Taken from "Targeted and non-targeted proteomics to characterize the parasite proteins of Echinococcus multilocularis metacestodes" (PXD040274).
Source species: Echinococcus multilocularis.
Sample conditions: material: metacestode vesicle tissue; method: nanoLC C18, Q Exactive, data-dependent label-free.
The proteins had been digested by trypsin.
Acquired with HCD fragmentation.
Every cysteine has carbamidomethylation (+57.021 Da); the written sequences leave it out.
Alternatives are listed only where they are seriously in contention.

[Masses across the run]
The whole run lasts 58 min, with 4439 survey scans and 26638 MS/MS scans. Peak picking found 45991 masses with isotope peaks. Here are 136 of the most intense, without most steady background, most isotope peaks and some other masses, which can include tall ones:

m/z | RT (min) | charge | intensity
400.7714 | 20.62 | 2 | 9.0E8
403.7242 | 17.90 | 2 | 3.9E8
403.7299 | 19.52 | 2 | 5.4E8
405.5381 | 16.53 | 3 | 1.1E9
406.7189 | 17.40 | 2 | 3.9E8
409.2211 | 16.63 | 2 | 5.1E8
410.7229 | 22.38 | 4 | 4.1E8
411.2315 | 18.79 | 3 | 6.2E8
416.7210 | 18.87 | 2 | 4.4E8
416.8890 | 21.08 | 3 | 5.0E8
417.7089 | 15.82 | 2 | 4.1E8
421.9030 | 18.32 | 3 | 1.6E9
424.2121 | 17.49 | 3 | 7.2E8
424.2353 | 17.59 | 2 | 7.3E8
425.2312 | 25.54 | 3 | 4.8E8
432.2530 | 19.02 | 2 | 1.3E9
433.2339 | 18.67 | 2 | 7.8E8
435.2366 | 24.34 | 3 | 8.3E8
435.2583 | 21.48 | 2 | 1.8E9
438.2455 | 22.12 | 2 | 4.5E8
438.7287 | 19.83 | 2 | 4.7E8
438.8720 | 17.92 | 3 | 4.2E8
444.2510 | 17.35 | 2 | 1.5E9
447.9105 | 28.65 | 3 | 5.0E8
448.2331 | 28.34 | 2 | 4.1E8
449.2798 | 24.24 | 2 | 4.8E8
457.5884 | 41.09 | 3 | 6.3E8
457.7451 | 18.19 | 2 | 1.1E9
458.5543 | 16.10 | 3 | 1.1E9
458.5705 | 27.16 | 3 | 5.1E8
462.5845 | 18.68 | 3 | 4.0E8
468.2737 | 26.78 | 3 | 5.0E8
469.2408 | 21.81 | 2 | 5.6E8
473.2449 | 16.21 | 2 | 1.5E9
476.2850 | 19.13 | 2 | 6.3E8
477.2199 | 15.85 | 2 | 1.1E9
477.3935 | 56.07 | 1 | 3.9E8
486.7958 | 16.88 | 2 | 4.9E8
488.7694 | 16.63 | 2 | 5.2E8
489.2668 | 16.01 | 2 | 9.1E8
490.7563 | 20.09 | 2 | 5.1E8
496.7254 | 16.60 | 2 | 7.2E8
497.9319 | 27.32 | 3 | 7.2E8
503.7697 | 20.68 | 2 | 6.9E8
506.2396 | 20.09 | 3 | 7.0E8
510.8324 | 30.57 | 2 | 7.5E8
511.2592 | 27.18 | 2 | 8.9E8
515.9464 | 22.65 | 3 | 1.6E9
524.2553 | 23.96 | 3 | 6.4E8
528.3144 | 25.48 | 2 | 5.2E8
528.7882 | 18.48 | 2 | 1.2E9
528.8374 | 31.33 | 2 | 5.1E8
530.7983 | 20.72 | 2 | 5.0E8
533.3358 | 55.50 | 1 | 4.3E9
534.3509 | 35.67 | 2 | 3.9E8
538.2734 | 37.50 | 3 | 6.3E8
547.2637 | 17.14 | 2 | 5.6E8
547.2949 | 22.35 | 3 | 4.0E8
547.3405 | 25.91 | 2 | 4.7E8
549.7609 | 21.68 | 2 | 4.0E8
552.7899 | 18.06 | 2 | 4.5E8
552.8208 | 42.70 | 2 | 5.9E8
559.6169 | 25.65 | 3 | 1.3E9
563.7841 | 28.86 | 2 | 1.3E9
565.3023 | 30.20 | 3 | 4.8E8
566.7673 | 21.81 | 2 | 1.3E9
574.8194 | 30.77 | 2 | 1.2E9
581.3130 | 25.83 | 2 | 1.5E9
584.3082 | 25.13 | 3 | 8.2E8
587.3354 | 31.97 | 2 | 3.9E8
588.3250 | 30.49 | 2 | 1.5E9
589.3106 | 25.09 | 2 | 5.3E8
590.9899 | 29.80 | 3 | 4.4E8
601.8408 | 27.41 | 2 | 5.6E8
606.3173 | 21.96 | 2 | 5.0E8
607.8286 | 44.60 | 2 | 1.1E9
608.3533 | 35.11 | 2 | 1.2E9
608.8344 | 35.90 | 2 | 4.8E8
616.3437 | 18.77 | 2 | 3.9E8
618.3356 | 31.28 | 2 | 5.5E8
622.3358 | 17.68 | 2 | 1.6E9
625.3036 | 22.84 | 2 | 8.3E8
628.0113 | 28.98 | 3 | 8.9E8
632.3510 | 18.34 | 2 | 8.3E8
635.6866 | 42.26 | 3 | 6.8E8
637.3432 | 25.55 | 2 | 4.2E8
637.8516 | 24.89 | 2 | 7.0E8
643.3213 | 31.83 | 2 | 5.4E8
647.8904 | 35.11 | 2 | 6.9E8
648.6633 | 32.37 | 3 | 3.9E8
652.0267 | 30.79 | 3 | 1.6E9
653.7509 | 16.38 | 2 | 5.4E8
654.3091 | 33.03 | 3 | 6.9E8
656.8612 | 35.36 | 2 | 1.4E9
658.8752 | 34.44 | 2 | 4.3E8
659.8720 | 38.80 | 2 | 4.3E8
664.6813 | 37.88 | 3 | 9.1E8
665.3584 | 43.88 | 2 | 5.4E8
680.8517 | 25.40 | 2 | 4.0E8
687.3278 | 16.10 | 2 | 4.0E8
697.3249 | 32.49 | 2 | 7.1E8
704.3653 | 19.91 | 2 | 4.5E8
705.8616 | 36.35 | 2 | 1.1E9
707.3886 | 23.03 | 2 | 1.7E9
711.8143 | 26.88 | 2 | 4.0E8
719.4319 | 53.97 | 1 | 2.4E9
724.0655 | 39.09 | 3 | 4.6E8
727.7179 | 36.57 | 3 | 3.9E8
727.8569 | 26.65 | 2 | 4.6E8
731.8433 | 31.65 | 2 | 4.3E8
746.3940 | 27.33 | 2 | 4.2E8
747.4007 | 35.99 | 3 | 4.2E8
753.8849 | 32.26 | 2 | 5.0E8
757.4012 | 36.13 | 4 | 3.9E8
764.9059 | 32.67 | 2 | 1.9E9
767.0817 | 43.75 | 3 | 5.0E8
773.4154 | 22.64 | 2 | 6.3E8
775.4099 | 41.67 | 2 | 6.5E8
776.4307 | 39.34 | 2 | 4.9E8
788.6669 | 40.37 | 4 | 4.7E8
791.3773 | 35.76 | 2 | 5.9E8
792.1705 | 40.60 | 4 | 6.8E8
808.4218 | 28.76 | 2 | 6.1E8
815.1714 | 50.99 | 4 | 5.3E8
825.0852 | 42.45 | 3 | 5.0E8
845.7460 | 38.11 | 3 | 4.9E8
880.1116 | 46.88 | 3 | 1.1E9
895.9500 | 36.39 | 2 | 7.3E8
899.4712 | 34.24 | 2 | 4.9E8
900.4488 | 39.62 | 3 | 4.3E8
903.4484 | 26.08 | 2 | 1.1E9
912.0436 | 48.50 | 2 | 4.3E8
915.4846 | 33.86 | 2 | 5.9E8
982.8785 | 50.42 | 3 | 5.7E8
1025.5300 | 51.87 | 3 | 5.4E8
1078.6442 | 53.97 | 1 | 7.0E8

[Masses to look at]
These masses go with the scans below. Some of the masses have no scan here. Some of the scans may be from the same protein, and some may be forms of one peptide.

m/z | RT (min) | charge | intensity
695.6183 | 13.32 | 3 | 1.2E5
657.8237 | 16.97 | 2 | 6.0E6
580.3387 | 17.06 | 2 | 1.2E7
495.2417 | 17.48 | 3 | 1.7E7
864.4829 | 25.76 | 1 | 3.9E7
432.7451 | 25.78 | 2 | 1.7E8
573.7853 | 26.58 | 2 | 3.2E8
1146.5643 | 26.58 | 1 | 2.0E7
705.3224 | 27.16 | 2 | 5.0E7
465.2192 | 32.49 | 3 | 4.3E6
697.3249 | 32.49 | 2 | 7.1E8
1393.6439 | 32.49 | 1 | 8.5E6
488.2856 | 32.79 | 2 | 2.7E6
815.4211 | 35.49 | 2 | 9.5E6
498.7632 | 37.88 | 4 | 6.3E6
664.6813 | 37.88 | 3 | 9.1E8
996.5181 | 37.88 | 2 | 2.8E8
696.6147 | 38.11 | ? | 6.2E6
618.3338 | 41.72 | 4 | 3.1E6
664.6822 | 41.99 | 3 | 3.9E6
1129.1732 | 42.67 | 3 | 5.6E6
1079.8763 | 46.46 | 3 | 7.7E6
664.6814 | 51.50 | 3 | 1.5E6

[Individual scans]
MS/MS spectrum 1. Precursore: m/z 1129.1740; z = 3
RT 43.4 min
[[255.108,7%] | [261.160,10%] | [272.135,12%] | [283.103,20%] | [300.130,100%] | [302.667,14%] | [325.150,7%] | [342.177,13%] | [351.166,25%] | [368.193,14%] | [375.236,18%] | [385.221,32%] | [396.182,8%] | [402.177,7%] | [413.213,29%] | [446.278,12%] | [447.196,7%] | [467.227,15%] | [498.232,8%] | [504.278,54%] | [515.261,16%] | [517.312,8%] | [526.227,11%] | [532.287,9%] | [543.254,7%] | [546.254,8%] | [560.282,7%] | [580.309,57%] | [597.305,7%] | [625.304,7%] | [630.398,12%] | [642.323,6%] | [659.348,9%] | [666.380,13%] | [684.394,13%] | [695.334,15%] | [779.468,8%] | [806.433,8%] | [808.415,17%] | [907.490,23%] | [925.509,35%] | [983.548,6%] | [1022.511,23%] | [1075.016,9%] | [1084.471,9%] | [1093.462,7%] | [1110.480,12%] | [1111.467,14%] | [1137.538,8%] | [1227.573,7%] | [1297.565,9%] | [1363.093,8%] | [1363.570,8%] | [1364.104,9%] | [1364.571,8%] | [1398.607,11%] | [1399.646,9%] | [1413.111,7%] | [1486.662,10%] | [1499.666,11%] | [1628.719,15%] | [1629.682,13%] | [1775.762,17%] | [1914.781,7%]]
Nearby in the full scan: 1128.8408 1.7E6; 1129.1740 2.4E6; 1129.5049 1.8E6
Interpreted peaks: none made
Assignment: none found

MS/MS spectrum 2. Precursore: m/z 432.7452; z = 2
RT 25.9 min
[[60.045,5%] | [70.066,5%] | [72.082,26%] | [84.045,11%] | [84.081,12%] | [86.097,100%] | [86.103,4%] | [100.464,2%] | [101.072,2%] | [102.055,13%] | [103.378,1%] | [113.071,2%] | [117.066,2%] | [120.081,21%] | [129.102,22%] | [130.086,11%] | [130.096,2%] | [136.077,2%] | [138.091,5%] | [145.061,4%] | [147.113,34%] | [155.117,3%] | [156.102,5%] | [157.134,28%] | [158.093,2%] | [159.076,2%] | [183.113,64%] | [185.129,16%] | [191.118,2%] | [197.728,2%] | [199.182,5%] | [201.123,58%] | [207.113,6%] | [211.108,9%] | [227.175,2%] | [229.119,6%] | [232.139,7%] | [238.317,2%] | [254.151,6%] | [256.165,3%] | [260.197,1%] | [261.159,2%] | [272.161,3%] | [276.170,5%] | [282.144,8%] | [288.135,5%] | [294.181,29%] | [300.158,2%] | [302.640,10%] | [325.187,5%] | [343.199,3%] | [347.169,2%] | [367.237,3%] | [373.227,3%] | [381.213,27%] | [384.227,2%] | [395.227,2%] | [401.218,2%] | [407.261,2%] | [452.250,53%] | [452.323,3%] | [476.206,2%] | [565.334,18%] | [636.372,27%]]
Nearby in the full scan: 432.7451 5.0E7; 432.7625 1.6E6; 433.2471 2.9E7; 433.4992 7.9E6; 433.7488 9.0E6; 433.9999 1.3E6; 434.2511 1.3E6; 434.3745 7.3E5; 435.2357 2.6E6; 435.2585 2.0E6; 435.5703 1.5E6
Interpreted peaks: 147.113: y1 +K, 294.181: y2 +F, 381.213: y3 +S, 452.250: y4 +A, 565.334: y5 +L, 636.372: y6 +A, 229.119: b2 +EV, 300.158: b3 +A, 129.102: y1-H2O, 130.086: y1-NH3, 276.170: y2-H2O, 211.108: b2-H2O, 282.144: b3-H2O, 395.227: b4-H2O, 102.055: a1, 201.123: a2, 272.161: a3, 157.134: int(AL-CO), 159.076: int(AS), 185.129: int(AL), 256.165: int(ALA), 343.199: int(ALAS), 60.045: imm. S, 72.082: imm. V, 84.045: imm. E-H2O, 84.081: imm. K-NH3, 86.097: imm. L/I, 120.081: imm. F
Assignment: EVALASFK
Confidence in the match: 99%
Protein: Malate dehydrogenase, cytoplasmic (EmuJ_000417100, A0A068Y451)

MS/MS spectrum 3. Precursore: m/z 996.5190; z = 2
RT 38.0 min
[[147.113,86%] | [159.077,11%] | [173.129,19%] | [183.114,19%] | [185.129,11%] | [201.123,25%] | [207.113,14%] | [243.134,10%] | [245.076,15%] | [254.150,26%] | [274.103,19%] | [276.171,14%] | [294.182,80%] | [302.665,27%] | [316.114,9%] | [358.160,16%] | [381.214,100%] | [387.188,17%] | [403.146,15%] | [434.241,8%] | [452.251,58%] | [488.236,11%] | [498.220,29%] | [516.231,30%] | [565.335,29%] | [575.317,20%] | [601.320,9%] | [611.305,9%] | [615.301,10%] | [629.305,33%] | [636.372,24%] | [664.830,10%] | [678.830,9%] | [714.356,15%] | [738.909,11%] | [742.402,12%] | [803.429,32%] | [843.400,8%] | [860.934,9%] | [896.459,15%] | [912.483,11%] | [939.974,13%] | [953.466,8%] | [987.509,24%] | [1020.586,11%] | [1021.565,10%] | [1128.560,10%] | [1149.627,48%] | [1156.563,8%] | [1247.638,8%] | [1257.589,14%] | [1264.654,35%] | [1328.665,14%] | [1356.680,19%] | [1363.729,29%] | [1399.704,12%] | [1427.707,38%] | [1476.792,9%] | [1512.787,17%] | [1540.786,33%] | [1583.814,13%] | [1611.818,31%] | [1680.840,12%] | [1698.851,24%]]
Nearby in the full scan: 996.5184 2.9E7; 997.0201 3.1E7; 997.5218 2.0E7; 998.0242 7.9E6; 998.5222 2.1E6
Compared with scan 2, the neutral mass is about 1127.55 Da heavier. Recurring here: that scan's y1, y2, y3, y4, y5 and y6. Moved by the same mass: scan 2's b2 to 1356.680 (b12 here), b3 to 1427.707 (b13 here).
Interpreted peaks: 147.113: y1 +K, 294.182: y2 +F, 381.214: y3 +S, 452.251: y4 +A, 565.335: y5 +L, 636.372: y6 +A, 1020.586: y9 +REV, 1149.627: y10 +E, 575.317: y10^2, 1264.654: y11 +D, 1363.729: y12 +V, 1476.792: y13 +L, 738.909: y13^2, 803.429: y14^2 +E, 860.934: y15^2 +D, 896.459: y16^2 +A, 939.974: y17^2 +S, 201.123: b2 +LS, 387.188: b4 +AD, 516.231: b5 +E, 843.400: b8 +LVD, 1128.560: b10 +ER, 1257.589: b11 +E, 1356.680: b12 +V, 678.830: b12^2, 1427.707: b13 +A, 714.356: b13^2, 1540.786: b14 +L, 1611.818: b15 +A, 1698.851: b16 +S, 276.171: y2-H2O, 434.241: y4-H2O, 1247.638: y11-NH3, 183.114: b2-H2O, 254.150: b3-H2O, 498.220: b5-H2O, 611.305: b6-H2O, 1680.840: b16-H2O, 173.129: a2, 488.236: a5, 1328.665: a12, 1399.704: a13, 1512.787: a14, 987.509: prec-H2O^2, 159.077: int(SA), 185.129: int(AL), 243.134: int(EL), 245.076: int(DE), 274.103: int(SAD), 316.114: int(ADE), 358.160: int(DEL), 403.146: int(SADE)
Assignment: LSADELVDEREVALASFK
Confidence in the match: 99%
Protein: Malate dehydrogenase, cytoplasmic (EmuJ_000417100, A0A068Y451)

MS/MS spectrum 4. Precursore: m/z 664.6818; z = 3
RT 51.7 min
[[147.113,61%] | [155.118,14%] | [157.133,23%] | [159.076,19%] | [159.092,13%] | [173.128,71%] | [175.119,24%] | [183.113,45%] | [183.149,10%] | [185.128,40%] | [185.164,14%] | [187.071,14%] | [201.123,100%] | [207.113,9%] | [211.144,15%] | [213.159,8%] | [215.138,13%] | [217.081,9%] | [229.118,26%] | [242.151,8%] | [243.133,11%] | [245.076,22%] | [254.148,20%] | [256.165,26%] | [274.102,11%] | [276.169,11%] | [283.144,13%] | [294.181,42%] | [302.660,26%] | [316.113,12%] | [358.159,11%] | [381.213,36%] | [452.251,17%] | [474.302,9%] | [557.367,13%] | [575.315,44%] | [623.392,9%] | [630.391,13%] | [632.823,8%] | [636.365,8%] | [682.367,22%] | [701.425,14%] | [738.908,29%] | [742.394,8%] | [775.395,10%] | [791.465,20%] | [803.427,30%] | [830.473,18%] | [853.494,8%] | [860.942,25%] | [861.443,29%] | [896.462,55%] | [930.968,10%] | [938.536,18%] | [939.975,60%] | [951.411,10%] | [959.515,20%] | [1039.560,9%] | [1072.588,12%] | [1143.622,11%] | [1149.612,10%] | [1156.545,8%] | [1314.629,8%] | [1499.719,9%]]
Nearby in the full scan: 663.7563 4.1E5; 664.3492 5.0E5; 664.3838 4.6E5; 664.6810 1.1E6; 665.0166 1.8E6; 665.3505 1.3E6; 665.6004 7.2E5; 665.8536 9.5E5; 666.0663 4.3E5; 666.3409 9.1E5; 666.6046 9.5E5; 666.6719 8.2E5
The same neutral mass as scan 3, in a different charge state, but 14 min later. The peaks in common include scan 3's y4, y6, y10^2, y13^2, y14^2, y15^2, y16^2 and y17^2.
Interpreted peaks: 147.113: y1 +K, 294.181: y2 +F, 381.213: y3 +S, 452.251: y4 +A, 636.365: y6 +AL, 575.315: y10^2, 632.823: y11^2 +D, 682.367: y12^2 +V, 738.908: y13^2 +L, 803.427: y14^2 +E, 860.942: y15^2 +D, 896.462: y16^2 +A, 939.975: y17^2 +S, 201.123: b2 +LS, 276.169: y2-H2O, 930.968: y17-H2O^2, 183.113: b2-H2O, 254.148: b3-H2O, 173.128: a2, 157.133: int(AL-CO), 159.076: int(SA), 185.128: int(AL), 185.164: int(LV-CO), 187.071: int(AD), 213.159: int(LV), 215.138: int(EL-CO), 217.081: int(DE-CO), 229.118: int(EV), 243.133: int(EL), 245.076: int(DE), 256.165: int(ALA), 274.102: int(SAD), 316.113: int(ADE), 358.159: int(DEL), 861.443: y15^2 13C
Assignment: LSADELVDEREVALASFK
Confidence in the match: 99%
Protein: Malate dehydrogenase, cytoplasmic (EmuJ_000417100, A0A068Y451)

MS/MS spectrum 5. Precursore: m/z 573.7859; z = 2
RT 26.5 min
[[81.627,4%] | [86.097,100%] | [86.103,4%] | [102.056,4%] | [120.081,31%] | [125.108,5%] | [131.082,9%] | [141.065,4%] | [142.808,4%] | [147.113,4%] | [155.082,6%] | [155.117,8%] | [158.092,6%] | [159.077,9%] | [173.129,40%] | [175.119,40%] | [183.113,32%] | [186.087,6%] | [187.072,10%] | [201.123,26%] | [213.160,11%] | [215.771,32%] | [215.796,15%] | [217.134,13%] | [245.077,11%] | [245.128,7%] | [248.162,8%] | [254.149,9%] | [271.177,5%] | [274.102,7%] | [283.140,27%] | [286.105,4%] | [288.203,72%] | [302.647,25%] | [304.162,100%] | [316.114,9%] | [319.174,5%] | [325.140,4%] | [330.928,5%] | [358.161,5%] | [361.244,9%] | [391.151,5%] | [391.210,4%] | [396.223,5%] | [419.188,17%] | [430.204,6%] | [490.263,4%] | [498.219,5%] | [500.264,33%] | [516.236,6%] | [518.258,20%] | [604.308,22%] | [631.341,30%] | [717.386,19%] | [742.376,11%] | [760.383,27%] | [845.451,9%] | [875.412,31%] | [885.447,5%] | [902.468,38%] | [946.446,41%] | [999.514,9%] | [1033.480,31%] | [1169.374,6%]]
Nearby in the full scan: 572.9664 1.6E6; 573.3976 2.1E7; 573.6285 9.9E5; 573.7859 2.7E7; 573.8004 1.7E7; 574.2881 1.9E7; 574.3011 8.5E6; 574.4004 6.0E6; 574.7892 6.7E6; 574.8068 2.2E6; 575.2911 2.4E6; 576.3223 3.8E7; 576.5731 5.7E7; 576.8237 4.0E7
Against scan 3, the neutral mass is about 845.47 Da lighter. Recurring here: scan 3's b2 and b5. Moved by the same mass: that scan's y9 to 175.119 (y1 here), y10 to 304.162 (y2 here), y11 to 419.188 (y3 here), y12 to 518.258 (y4 here).
Interpreted peaks: 175.119: y1 +R, 304.162: y2 +E, 419.188: y3 +D, 518.258: y4 +V, 631.341: y5 +L, 760.383: y6 +E, 875.412: y7 +D, 946.446: y8 +A, 1033.480: y9 +S, 201.123: b2 +LS, 516.236: b5 +ADE, 158.092: y1-NH3, 742.376: y6-H2O, 183.113: b2-H2O, 254.149: b3-H2O, 498.219: b5-H2O, 173.129: a2, 131.082: int(SA-CO), 141.065: int(SA-H2O), 159.077: int(SA), 187.072: int(AD), 213.160: int(LV), 245.077: int(DE), 274.102: int(SAD), 316.114: int(ADE), 358.161: int(DEL), 86.097: imm. L/I, 102.056: imm. E
Assignment: LSADELVDER
Confidence in the match: 99%
Protein: Malate dehydrogenase, cytoplasmic (EmuJ_000417100, A0A068Y451)
Likely interfering peptide: FPGQLNSDLR [z=2] - 245.128: b2, 288.203: y2, 490.263: y4, 604.308: y5, 717.386: y6, 845.451: y7, 902.468: y8

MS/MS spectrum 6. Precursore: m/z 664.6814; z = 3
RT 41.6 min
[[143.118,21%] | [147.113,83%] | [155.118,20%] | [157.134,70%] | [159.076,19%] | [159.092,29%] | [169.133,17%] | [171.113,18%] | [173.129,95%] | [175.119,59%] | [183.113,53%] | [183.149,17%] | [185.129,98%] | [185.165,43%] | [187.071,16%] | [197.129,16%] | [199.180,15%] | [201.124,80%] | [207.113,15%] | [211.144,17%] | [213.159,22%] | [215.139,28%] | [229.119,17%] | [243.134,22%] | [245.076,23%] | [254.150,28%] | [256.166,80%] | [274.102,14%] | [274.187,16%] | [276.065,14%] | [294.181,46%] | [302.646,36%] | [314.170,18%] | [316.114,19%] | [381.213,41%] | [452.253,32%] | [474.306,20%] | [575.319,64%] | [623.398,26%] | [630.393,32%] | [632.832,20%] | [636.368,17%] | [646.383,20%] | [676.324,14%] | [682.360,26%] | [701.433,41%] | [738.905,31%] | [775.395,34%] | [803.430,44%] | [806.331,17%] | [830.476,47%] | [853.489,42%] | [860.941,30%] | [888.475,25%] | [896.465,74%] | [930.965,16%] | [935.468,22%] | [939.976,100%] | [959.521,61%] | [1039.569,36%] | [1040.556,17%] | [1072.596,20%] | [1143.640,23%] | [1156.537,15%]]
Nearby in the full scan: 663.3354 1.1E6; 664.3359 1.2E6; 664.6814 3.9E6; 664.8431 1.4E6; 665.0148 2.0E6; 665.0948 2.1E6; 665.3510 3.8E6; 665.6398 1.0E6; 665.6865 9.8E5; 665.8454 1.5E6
The same neutral mass as scan 3, in a different charge state, but 4 min later. Shared peaks include that scan's y4, y6, y10^2, y13^2, y14^2, y15^2, y16^2 and y17^2.
Interpreted peaks: 147.113: y1 +K, 294.181: y2 +F, 381.213: y3 +S, 452.253: y4 +A, 636.368: y6 +AL, 575.319: y10^2, 632.832: y11^2 +D, 682.360: y12^2 +V, 738.905: y13^2 +L, 803.430: y14^2 +E, 860.941: y15^2 +D, 896.465: y16^2 +A, 939.976: y17^2 +S, 201.124: b2 +LS, 930.965: y17-H2O^2, 183.113: b2-H2O, 254.150: b3-H2O, 173.129: a2, 143.118: int(VA-CO), 157.134: int(AL-CO), 159.076: int(SA), 171.113: int(VA), 185.129: int(AL), 185.165: int(LV-CO), 187.071: int(AD), 213.159: int(LV), 215.139: int(EL-CO), 229.119: int(EV), 243.134: int(EL), 245.076: int(DE), 256.166: int(ALA), 274.102: int(SAD), 316.114: int(ADE)
Assignment: LSADELVDEREVALASFK
Confidence in the match: 99%
Protein: Malate dehydrogenase, cytoplasmic (EmuJ_000417100, A0A068Y451)

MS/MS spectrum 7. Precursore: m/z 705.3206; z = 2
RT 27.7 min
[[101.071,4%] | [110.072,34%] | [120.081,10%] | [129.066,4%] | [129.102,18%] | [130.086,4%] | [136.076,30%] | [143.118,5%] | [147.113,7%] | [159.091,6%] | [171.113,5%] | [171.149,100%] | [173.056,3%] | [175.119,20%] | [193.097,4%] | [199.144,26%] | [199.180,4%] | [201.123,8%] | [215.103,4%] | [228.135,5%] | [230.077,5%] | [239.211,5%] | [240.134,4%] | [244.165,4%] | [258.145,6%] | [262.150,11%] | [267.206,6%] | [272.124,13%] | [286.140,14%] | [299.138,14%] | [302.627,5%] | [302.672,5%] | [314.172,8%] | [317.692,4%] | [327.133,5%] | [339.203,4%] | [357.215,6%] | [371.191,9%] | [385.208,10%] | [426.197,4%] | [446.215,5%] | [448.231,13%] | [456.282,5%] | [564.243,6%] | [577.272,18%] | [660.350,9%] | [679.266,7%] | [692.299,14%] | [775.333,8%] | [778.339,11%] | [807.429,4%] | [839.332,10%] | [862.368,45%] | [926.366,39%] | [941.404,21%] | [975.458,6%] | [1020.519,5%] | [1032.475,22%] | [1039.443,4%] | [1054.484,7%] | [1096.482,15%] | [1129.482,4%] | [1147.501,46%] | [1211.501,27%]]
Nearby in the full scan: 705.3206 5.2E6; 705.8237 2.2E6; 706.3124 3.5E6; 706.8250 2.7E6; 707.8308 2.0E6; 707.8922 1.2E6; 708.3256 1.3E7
Interpreted peaks: 175.119: y1 +R, 262.150: y2 +S, 448.231: y3 +W, 577.272: y4 +E, 692.299: y5 +D, 839.332: y6 +M(+15.99), 926.366: y7 +S, 1039.443: y8 +L, 1096.482: y9 +G, 1211.501: y10 +D, 199.144: b2 +VV, 314.172: b3 +D, 371.191: b4 +G, 775.333: y6-CH4SO, 862.368: y7-CH4SO, 975.458: y8-CH4SO, 1032.475: y9-CH4SO, 1147.501: y10-CH4SO, 171.149: a2, 143.118: int(GL-CO), 171.113: int(GL), 173.056: int(DG), 201.123: int(LS), 215.103: int(VD), 240.134: int(GLS-H2O), 258.145: int(GLS), 272.124: int(VDG), 286.140: int(DGL), 385.208: int(VDGL), 159.091: imm. W
Assignment: VVDGLSM(+15.99)DEWSR
Confidence in the match: 99%
Protein: Malate dehydrogenase, cytoplasmic (EmuJ_000417100, A0A068Y451)

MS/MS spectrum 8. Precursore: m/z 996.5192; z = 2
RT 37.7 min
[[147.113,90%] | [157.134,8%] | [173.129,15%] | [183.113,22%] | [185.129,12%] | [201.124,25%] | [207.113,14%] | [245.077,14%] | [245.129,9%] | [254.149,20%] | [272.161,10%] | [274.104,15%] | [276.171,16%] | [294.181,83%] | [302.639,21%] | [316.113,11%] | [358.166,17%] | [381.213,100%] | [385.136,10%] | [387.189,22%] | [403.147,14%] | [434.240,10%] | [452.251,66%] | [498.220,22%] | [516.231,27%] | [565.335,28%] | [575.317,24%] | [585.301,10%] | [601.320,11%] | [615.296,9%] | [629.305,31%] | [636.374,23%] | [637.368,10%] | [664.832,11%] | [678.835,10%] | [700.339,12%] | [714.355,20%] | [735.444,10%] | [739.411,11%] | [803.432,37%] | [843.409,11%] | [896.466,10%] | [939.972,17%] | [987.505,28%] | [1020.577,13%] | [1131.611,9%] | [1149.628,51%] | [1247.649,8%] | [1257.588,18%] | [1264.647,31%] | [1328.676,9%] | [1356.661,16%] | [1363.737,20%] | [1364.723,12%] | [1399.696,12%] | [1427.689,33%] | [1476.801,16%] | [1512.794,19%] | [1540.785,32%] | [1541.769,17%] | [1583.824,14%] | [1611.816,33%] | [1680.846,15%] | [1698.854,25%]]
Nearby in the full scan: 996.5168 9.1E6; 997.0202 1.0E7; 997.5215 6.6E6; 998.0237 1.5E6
Same neutral mass as scan 4, in a different charge state, but 14 min earlier. Recurring here: that scan's y2, y3, y4, y6, y10^2, y14^2, y16^2 and y17^2.
Interpreted peaks: 147.113: y1 +K, 294.181: y2 +F, 381.213: y3 +S, 452.251: y4 +A, 565.335: y5 +L, 636.374: y6 +A, 735.444: y7 +V, 1020.577: y9 +RE, 1149.628: y10 +E, 575.317: y10^2, 1264.647: y11 +D, 1363.737: y12 +V, 1476.801: y13 +L, 803.432: y14^2 +E, 896.466: y16^2 +AD, 939.972: y17^2 +S, 201.124: b2 +LS, 272.161: b3 +A, 387.189: b4 +D, 516.231: b5 +E, 629.305: b6 +L, 843.409: b8 +VD, 1257.588: b11 +ERE, 1356.661: b12 +V, 678.835: b12^2, 1427.689: b13 +A, 714.355: b13^2, 1540.785: b14 +L, 1611.816: b15 +A, 1698.854: b16 +S, 276.171: y2-H2O, 434.240: y4-H2O, 1131.611: y10-H2O, 1247.649: y11-NH3, 183.113: b2-H2O, 254.149: b3-H2O, 498.220: b5-H2O, 1680.846: b16-H2O, 173.129: a2, 601.320: a6, 1328.676: a12, 1512.794: a14, 1583.824: a15, 987.505: prec-H2O^2, 157.134: int(AL-CO), 185.129: int(AL), 245.077: int(DE), 274.104: int(SAD), 316.113: int(ADE), 403.147: int(SADE)
Assignment: LSADELVDEREVALASFK
Confidence in the match: 99%
Protein: Malate dehydrogenase, cytoplasmic (EmuJ_000417100, A0A068Y451)

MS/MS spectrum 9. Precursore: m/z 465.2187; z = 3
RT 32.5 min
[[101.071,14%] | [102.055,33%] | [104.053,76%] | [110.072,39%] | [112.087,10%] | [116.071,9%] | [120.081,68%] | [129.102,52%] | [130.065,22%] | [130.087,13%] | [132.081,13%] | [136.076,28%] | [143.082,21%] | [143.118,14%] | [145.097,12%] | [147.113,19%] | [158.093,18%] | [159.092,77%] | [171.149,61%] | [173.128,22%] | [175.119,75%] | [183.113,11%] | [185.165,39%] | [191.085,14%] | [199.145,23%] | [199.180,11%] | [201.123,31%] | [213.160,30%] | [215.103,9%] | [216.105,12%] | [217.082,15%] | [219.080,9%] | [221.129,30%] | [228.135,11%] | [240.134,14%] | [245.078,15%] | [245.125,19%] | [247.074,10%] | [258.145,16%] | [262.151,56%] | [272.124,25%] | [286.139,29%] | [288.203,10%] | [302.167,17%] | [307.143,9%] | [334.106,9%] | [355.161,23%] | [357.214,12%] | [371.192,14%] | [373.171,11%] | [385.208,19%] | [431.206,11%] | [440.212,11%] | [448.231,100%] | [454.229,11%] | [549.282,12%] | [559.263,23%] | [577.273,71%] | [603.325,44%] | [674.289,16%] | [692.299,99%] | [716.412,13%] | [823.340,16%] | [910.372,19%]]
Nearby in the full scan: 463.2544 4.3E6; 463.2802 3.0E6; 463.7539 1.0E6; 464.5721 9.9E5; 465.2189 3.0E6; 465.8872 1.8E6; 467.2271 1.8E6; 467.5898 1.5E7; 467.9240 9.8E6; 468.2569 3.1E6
Relative to scan 7, the neutral mass is about 15.99 Da lighter. Recurring here: scan 7's b2, b4, y1, y2, y3, y4 and y5. Moved by the same mass: scan 7's y6 to 823.340, y7 to 910.372.
Interpreted peaks: 175.119: y1 +R, 262.151: y2 +S, 448.231: y3 +W, 577.273: y4 +E, 692.299: y5 +D, 823.340: y6 +M, 910.372: y7 +S, 199.145: b2 +VV, 371.192: b4 +DG, 158.093: y1-NH3, 245.125: y2-NH3, 431.206: y3-NH3, 216.105: y3-NH3^2, 559.263: y4-H2O, 674.289: y5-H2O, 171.149: a2, 173.128: int(LS-CO), 183.113: int(LS-H2O), 191.085: int(SM-CO), 201.123: int(LS), 215.103: int(VD), 217.082: int(DE-CO), 219.080: int(SM), 240.134: int(GLS-H2O), 245.078: int(DE), 247.074: int(MD), 258.145: int(GLS), 272.124: int(VDG), 286.139: int(DGL), 334.106: int(SMD), 373.171: int(DGLS), 385.208: int(VDGL), 102.055: imm. E, 104.053: imm. M, 112.087: imm. R-NH3, 159.092: imm. W
Assignment: VVDGLSMDEWSR
Confidence in the match: 99%
Protein: Malate dehydrogenase, cytoplasmic (EmuJ_000417100, A0A068Y451)

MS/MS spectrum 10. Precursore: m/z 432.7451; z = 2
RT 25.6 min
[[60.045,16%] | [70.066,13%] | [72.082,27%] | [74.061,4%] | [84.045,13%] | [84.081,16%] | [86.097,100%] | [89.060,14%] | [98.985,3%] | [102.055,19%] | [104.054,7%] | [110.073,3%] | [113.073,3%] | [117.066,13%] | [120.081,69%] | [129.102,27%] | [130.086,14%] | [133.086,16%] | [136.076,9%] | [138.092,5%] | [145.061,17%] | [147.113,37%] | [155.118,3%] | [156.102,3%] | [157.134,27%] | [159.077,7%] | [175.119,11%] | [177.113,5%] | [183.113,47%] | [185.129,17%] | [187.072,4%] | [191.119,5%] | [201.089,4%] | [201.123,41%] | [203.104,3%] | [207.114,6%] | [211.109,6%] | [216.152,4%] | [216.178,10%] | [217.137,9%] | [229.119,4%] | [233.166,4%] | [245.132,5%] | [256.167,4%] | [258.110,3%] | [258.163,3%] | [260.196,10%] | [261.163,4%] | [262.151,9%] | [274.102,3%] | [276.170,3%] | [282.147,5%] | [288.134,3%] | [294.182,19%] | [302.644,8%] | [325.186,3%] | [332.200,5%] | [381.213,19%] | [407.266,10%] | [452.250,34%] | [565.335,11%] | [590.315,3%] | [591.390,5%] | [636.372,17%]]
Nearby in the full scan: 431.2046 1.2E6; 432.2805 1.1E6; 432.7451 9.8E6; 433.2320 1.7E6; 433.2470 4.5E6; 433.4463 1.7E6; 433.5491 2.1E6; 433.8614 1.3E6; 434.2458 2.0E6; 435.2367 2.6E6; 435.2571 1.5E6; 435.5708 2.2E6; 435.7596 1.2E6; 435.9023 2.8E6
The same precursor as scan 2 and at about the same time. Recurring here: scan 2's b2, y1, y2, y3, y4, y5 and y6.
Interpreted peaks: 147.113: y1 +K, 294.182: y2 +F, 381.213: y3 +S, 452.250: y4 +A, 565.335: y5 +L, 636.372: y6 +A, 229.119: b2 +EV, 129.102: y1-H2O, 130.086: y1-NH3, 276.170: y2-H2O, 211.109: b2-H2O, 282.147: b3-H2O, 102.055: a1, 201.123: a2, 157.134: int(AL-CO), 159.077: int(AS), 185.129: int(AL), 256.167: int(ALA), 60.045: imm. S, 72.082: imm. V, 84.045: imm. E-H2O, 84.081: imm. K-NH3, 86.097: imm. L/I, 120.081: imm. F
Assignment: EVALASFK
Confidence in the match: 99%
Protein: Malate dehydrogenase, cytoplasmic (EmuJ_000417100, A0A068Y451)

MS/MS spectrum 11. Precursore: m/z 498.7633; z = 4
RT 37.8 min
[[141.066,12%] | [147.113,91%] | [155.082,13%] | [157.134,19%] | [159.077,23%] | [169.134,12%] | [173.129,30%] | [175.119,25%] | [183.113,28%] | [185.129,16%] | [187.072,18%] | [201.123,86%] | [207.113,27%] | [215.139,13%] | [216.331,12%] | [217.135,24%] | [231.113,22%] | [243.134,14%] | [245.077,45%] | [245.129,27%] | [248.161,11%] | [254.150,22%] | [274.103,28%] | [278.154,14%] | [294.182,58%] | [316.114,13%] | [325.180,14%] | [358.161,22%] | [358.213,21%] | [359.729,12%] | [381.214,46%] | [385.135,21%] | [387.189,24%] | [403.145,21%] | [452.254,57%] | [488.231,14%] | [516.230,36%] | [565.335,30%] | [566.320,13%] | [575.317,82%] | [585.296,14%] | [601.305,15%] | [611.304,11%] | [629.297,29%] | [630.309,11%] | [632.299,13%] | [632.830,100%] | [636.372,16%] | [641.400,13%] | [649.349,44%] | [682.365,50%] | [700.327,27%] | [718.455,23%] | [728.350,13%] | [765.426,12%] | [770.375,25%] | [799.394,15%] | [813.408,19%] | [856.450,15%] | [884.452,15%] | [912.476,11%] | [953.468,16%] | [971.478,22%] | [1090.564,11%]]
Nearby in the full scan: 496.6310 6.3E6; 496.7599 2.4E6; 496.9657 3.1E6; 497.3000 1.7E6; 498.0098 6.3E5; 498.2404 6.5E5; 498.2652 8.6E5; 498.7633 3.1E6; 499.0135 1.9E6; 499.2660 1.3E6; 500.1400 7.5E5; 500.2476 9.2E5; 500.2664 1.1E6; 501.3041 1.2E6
The same neutral mass as scan 8, in a different charge state and at about the same time. Shared peaks include that scan's b5, y1, y2, y3, y4, y5, y6 and y10^2.
Interpreted peaks: 147.113: y1 +K, 294.182: y2 +F, 381.214: y3 +S, 452.254: y4 +A, 565.335: y5 +L, 636.372: y6 +A, 575.317: y10^2, 632.830: y11^2 +D, 682.365: y12^2 +V, 201.123: b2 +LS, 387.189: b4 +AD, 516.230: b5 +E, 629.297: b11^2, 183.113: b2-H2O, 254.150: b3-H2O, 611.304: b6-H2O, 173.129: a2, 141.066: int(SA-H2O), 157.134: int(AL-CO), 159.077: int(SA), 185.129: int(AL), 187.072: int(AD), 215.139: int(EL-CO), 243.134: int(EL), 245.077: int(DE), 274.103: int(SAD), 316.114: int(ADE), 358.161: int(DEL), 403.145: int(SADE)
Assignment: LSADELVDEREVALASFK
Confidence in the match: 99%
Protein: Malate dehydrogenase, cytoplasmic (EmuJ_000417100, A0A068Y451)

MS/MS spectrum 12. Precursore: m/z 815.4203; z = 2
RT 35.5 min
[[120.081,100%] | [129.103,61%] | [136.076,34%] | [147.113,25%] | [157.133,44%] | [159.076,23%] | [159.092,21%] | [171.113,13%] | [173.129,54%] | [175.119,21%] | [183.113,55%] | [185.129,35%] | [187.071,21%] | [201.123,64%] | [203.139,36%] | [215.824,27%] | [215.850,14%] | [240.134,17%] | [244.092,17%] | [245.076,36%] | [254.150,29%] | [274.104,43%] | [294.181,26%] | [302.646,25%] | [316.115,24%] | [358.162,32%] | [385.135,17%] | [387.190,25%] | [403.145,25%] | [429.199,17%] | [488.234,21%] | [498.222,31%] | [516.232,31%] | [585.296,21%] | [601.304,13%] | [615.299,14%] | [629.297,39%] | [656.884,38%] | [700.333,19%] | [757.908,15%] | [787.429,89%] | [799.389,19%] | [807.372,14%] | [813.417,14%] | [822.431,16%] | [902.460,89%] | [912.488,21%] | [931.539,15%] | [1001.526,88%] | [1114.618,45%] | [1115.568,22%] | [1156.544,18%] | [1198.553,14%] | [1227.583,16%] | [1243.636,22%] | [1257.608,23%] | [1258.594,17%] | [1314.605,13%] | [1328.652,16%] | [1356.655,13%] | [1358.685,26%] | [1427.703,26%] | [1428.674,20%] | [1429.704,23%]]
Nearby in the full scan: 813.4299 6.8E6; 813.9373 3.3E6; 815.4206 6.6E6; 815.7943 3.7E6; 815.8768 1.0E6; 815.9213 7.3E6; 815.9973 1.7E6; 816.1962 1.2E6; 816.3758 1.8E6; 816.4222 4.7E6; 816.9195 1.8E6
Against scan 3, the neutral mass is about 362.20 Da lighter. The peaks in common include that scan's b2, b4, b5, b11, b12 and b13. Moved by the same mass: scan 3's y5 to 203.139 (y2 here), y10 to 787.429 (y7 here), y11 to 902.460 (y8 here), y12 to 1001.526 (y9 here), y13 to 1114.618 (y10 here).
Interpreted peaks: 203.139: y2 +LA, 787.429: y7, 902.460: y8 +D, 1001.526: y9 +V, 1114.618: y10 +L, 1243.636: y11 +E, 1358.685: y12 +D, 1429.704: y13 +A, 201.123: b2 +LS, 387.190: b4 +AD, 516.232: b5 +E, 1257.608: b11, 629.297: b11^2, 1356.655: b12 +V, 1427.703: b13 +A, 185.129: y2-H2O, 183.113: b2-H2O, 254.150: b3-H2O, 498.222: b5-H2O, 173.129: a2, 488.234: a5, 159.076: int(SA), 171.113: int(VA), 187.071: int(AD), 245.076: int(DE), 274.104: int(SAD), 316.115: int(ADE), 358.162: int(DEL), 403.145: int(SADE), 429.199: int(ADEL)
Assignment: LSADELVDEREVALA
Confidence in the match: 99%
Protein: Malate dehydrogenase, cytoplasmic (EmuJ_000417100, A0A068Y451)

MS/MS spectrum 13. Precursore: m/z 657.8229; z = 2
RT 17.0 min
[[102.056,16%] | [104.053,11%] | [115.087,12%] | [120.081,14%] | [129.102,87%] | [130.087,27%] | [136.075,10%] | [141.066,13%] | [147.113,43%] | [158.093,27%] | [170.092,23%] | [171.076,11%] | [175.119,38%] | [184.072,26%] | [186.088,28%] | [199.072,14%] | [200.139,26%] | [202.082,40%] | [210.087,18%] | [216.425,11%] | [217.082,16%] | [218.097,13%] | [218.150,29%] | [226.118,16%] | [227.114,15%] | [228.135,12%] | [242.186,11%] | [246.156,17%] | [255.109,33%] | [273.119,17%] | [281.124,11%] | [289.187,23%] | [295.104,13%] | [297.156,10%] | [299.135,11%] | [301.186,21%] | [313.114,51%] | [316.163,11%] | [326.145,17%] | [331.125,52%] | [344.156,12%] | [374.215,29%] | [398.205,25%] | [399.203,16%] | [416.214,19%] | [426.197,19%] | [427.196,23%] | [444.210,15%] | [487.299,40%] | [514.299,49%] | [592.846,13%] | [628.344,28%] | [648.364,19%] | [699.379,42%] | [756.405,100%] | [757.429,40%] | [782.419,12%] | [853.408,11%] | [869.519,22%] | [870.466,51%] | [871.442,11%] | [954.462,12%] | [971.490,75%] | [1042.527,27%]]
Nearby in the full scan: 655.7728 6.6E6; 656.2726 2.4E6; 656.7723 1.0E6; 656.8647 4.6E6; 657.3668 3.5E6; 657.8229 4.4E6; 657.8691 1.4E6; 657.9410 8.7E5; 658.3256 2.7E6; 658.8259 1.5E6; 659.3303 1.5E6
Interpreted peaks: 175.119: y1 +R, 246.156: y2 +A, 374.215: y3 +Q, 487.299: y4 +I, 699.379: y6 +PD, 756.405: y7 +G, 971.490: y9 +TN, 1042.527: y10 +A, 202.082: b3 +GGS, 273.119: b4 +A, 344.156: b5 +A, 158.093: y1-NH3, 853.408: y8-NH3, 954.462: y9-NH3, 184.072: b3-H2O, 255.109: b4-H2O, 326.145: b5-H2O, 427.196: b6-H2O, 316.163: a5
Assignment: GGSAATNGPDIQAR
Confidence in the match: 99%
Protein: Transcription factor E2F4 (EmuJ_000535700, A0A068Y043)
Likely interfering peptide: ESNILKNPQAAK [z=2] - 147.113: y1, 217.082: b2, 218.150: y2, 289.187: y3, 331.125: b3, 444.210: b4, 514.299: y5, 628.344: y6, 869.519: y8

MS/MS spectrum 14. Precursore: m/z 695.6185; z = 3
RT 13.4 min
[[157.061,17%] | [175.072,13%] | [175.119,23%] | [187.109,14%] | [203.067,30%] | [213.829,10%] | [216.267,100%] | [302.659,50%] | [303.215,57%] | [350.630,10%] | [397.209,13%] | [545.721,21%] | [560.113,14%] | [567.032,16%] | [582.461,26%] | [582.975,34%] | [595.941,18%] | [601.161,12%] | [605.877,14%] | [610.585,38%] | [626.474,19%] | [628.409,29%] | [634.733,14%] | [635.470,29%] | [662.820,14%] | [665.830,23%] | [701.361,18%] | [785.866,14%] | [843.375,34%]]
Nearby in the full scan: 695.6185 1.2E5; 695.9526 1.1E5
Interpreted peaks: none made
Assignment: no peptide assigned

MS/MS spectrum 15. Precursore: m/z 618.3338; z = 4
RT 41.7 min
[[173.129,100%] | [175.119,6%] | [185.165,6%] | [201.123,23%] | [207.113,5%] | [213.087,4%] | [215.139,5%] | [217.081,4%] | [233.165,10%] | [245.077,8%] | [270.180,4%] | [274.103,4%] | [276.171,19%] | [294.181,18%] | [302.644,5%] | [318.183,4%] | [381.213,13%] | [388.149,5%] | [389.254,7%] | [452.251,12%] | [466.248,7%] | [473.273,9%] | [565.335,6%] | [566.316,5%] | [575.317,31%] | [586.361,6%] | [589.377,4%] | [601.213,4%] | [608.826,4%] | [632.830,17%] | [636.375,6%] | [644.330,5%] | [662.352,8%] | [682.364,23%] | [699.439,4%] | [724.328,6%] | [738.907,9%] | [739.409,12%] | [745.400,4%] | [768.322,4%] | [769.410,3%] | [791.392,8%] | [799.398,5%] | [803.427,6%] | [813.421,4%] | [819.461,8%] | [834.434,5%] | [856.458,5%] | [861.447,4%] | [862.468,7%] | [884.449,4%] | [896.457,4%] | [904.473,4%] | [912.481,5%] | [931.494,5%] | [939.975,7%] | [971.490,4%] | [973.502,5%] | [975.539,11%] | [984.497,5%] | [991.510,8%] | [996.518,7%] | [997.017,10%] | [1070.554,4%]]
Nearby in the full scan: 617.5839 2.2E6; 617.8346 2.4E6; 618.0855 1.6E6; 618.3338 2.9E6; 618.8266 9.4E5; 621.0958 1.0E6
Interpreted peaks: 294.181: y2 +FK, 381.213: y3 +S, 452.251: y4 +A, 565.335: y5 +L, 636.375: y6 +A, 575.317: y10^2, 632.830: y11^2 +D, 682.364: y12^2 +V, 738.907: y13^2 +L, 803.427: y14^2 +E, 896.457: y16^2 +AD, 939.975: y17^2 +S, 996.518: y18^2 +L, 201.123: b2 +SL, 589.377: b5 +FKL, 862.468: b8 +SAD, 991.510: b9 +E, 276.171: y2-H2O, 566.316: y10-H2O^2, 973.502: b9-H2O, 173.129: a2, 217.081: int(DE-CO), 245.077: int(DE), 274.103: int(SAD), 389.254: int(LFK), 739.409: y13^2 13C, 997.017: y18^2 13C
Assignment: SLFKLSADELVDEREVALASFK via the M+3 peak
Confidence in the match: 99%
Protein: Malate dehydrogenase, cytoplasmic (EmuJ_000417100, A0A068Y451)

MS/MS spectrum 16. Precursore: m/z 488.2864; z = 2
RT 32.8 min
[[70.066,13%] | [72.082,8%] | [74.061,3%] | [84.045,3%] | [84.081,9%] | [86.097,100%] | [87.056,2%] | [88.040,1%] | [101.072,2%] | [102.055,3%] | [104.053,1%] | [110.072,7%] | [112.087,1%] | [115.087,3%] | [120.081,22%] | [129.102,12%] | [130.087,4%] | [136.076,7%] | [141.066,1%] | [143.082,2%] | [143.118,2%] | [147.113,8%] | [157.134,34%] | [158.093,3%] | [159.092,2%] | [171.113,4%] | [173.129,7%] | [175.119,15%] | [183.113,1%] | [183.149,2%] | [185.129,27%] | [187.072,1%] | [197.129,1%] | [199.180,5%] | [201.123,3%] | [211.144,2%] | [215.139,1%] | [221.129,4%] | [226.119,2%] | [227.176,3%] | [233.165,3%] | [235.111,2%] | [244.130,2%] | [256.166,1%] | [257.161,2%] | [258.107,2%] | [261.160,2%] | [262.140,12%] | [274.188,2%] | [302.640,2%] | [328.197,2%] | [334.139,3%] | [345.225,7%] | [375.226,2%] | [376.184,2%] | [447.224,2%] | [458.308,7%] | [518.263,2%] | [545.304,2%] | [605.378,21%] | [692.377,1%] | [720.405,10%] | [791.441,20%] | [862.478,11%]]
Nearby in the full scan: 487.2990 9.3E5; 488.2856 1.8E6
Interpreted peaks: 175.119: y1 +R, 274.188: y2 +V, 345.225: y3 +A, 458.308: y4 +L, 605.378: y5 +F, 720.405: y6 +D, 791.441: y7 +A, 862.478: y8 +A, 185.129: b2 +LA, 256.166: b3 +A, 518.263: b5 +DF, 158.093: y1-NH3, 257.161: y2-NH3, 328.197: y3-NH3, 157.134: a2, 115.087: int(AA-CO), 143.082: int(AA), 143.118: int(AV-CO), 171.113: int(AV), 187.072: int(AD), 233.165: int(FL-CO), 258.107: int(AAD), 261.160: int(FL), 334.139: int(ADF), 376.184: int(DFL), 447.224: int(ADFL), 72.082: imm. V, 86.097: imm. L/I, 88.040: imm. D, 112.087: imm. R-NH3, 120.081: imm. F
Assignment: LAADFLAVR
Confidence in the match: 99%
Protein: Transcription factor E2F4 (EmuJ_000535700, A0A068Y043)

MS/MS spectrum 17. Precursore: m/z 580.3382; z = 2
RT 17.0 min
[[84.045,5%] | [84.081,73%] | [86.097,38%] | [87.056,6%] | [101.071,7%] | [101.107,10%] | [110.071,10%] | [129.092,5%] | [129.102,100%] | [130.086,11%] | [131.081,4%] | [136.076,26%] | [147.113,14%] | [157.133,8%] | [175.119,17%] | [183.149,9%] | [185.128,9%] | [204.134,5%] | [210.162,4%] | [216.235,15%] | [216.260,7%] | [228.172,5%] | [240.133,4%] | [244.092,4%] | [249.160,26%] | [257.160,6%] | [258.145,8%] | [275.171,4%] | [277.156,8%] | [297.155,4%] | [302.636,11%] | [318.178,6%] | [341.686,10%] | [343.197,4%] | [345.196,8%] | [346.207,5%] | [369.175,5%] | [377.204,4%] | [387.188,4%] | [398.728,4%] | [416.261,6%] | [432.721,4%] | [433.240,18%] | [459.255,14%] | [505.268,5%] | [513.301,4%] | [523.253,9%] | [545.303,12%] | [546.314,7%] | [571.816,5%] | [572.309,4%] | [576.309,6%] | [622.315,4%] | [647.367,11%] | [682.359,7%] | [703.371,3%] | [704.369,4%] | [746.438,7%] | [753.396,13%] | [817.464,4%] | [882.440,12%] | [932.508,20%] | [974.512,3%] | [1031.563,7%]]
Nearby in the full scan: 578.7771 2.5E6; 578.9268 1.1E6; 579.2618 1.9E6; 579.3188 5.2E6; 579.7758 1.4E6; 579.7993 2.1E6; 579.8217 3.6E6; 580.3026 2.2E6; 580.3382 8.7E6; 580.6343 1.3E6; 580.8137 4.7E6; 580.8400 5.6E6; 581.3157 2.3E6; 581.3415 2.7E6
Interpreted peaks: 147.113: y1 +K, 275.171: y2 +Q, 346.207: y3 +A, 433.240: y4 +S, 546.314: y5 +I, 647.367: y6 +T, 746.438: y7 +V, 817.464: y8 +A, 932.508: y9 +D, 1031.563: y10 +V, 228.172: b2 +KV, 343.197: b3 +D, 513.301: b5 +AV, 129.102: y1-H2O, 130.086: y1-NH3, 257.160: y2-H2O, 258.145: y2-NH3, 210.162: b2-H2O, 398.728: b8-H2O^2, 101.107: a1, 571.816: prec-NH3^2, 387.188: int(DAVT), 84.045: imm. Q-NH3, 84.081: imm. K-NH3, 86.097: imm. L/I, 101.071: imm. Q
Assignment: KVDAVTISAQK
Confidence in the match: 99%
Protein: Yl amino acid transporter 2 (EmuJ_000829200, A0A068YBP3)

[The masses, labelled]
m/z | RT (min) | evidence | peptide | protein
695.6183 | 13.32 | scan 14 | not assigned | -
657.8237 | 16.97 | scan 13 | GGSAATNGPDIQAR | Transcription factor E2F4 (A0A068Y043)
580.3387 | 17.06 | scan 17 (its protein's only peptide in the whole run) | KVDAVTISAQK | Yl amino acid transporter 2 (A0A068YBP3) (rests on one peptide)
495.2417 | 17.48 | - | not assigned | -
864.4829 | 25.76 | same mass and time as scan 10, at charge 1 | EVALASFK | Malate dehydrogenase, cytoplasmic (A0A068Y451)
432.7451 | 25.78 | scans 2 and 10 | EVALASFK | Malate dehydrogenase, cytoplasmic (A0A068Y451)
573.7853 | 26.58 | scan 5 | LSADELVDER | Malate dehydrogenase, cytoplasmic (A0A068Y451)
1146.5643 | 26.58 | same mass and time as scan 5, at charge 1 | LSADELVDER | Malate dehydrogenase, cytoplasmic (A0A068Y451)
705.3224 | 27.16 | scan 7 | VVDGLSM(+15.99)DEWSR | Malate dehydrogenase, cytoplasmic (A0A068Y451)
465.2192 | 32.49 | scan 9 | VVDGLSMDEWSR | Malate dehydrogenase, cytoplasmic (A0A068Y451)
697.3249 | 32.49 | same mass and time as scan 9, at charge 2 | VVDGLSMDEWSR | Malate dehydrogenase, cytoplasmic (A0A068Y451)
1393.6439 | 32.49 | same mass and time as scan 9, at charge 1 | VVDGLSMDEWSR | Malate dehydrogenase, cytoplasmic (A0A068Y451)
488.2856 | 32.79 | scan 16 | LAADFLAVR | Transcription factor E2F4 (A0A068Y043)
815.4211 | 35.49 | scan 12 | LSADELVDEREVALA | Malate dehydrogenase, cytoplasmic (A0A068Y451)
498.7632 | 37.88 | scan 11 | LSADELVDEREVALASFK | Malate dehydrogenase, cytoplasmic (A0A068Y451)
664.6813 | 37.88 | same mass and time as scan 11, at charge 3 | LSADELVDEREVALASFK | Malate dehydrogenase, cytoplasmic (A0A068Y451)
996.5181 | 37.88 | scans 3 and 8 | LSADELVDEREVALASFK | Malate dehydrogenase, cytoplasmic (A0A068Y451)
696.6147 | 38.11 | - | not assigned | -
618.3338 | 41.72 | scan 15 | SLFKLSADELVDEREVALASFK via the M+3 peak | Malate dehydrogenase, cytoplasmic (A0A068Y451)
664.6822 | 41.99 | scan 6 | LSADELVDEREVALASFK | Malate dehydrogenase, cytoplasmic (A0A068Y451)
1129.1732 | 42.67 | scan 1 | not assigned | -
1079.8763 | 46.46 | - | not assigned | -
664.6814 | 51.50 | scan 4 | LSADELVDEREVALASFK | Malate dehydrogenase, cytoplasmic (A0A068Y451)

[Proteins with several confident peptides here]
- Scans 2, 3, 4, 5, 6, 7, 8, 9, 10, 11, 12 and 15: 6 peptides of Malate dehydrogenase, cytoplasmic (EmuJ_000417100, A0A068Y451). These scans cover residues 299-332 of its 332 residues.
- Scans 13 and 16: 2 peptides of Transcription factor E2F4 (EmuJ_000535700, A0A068Y043). These scans cover residues 52-60 and 90-103 of its 285 residues.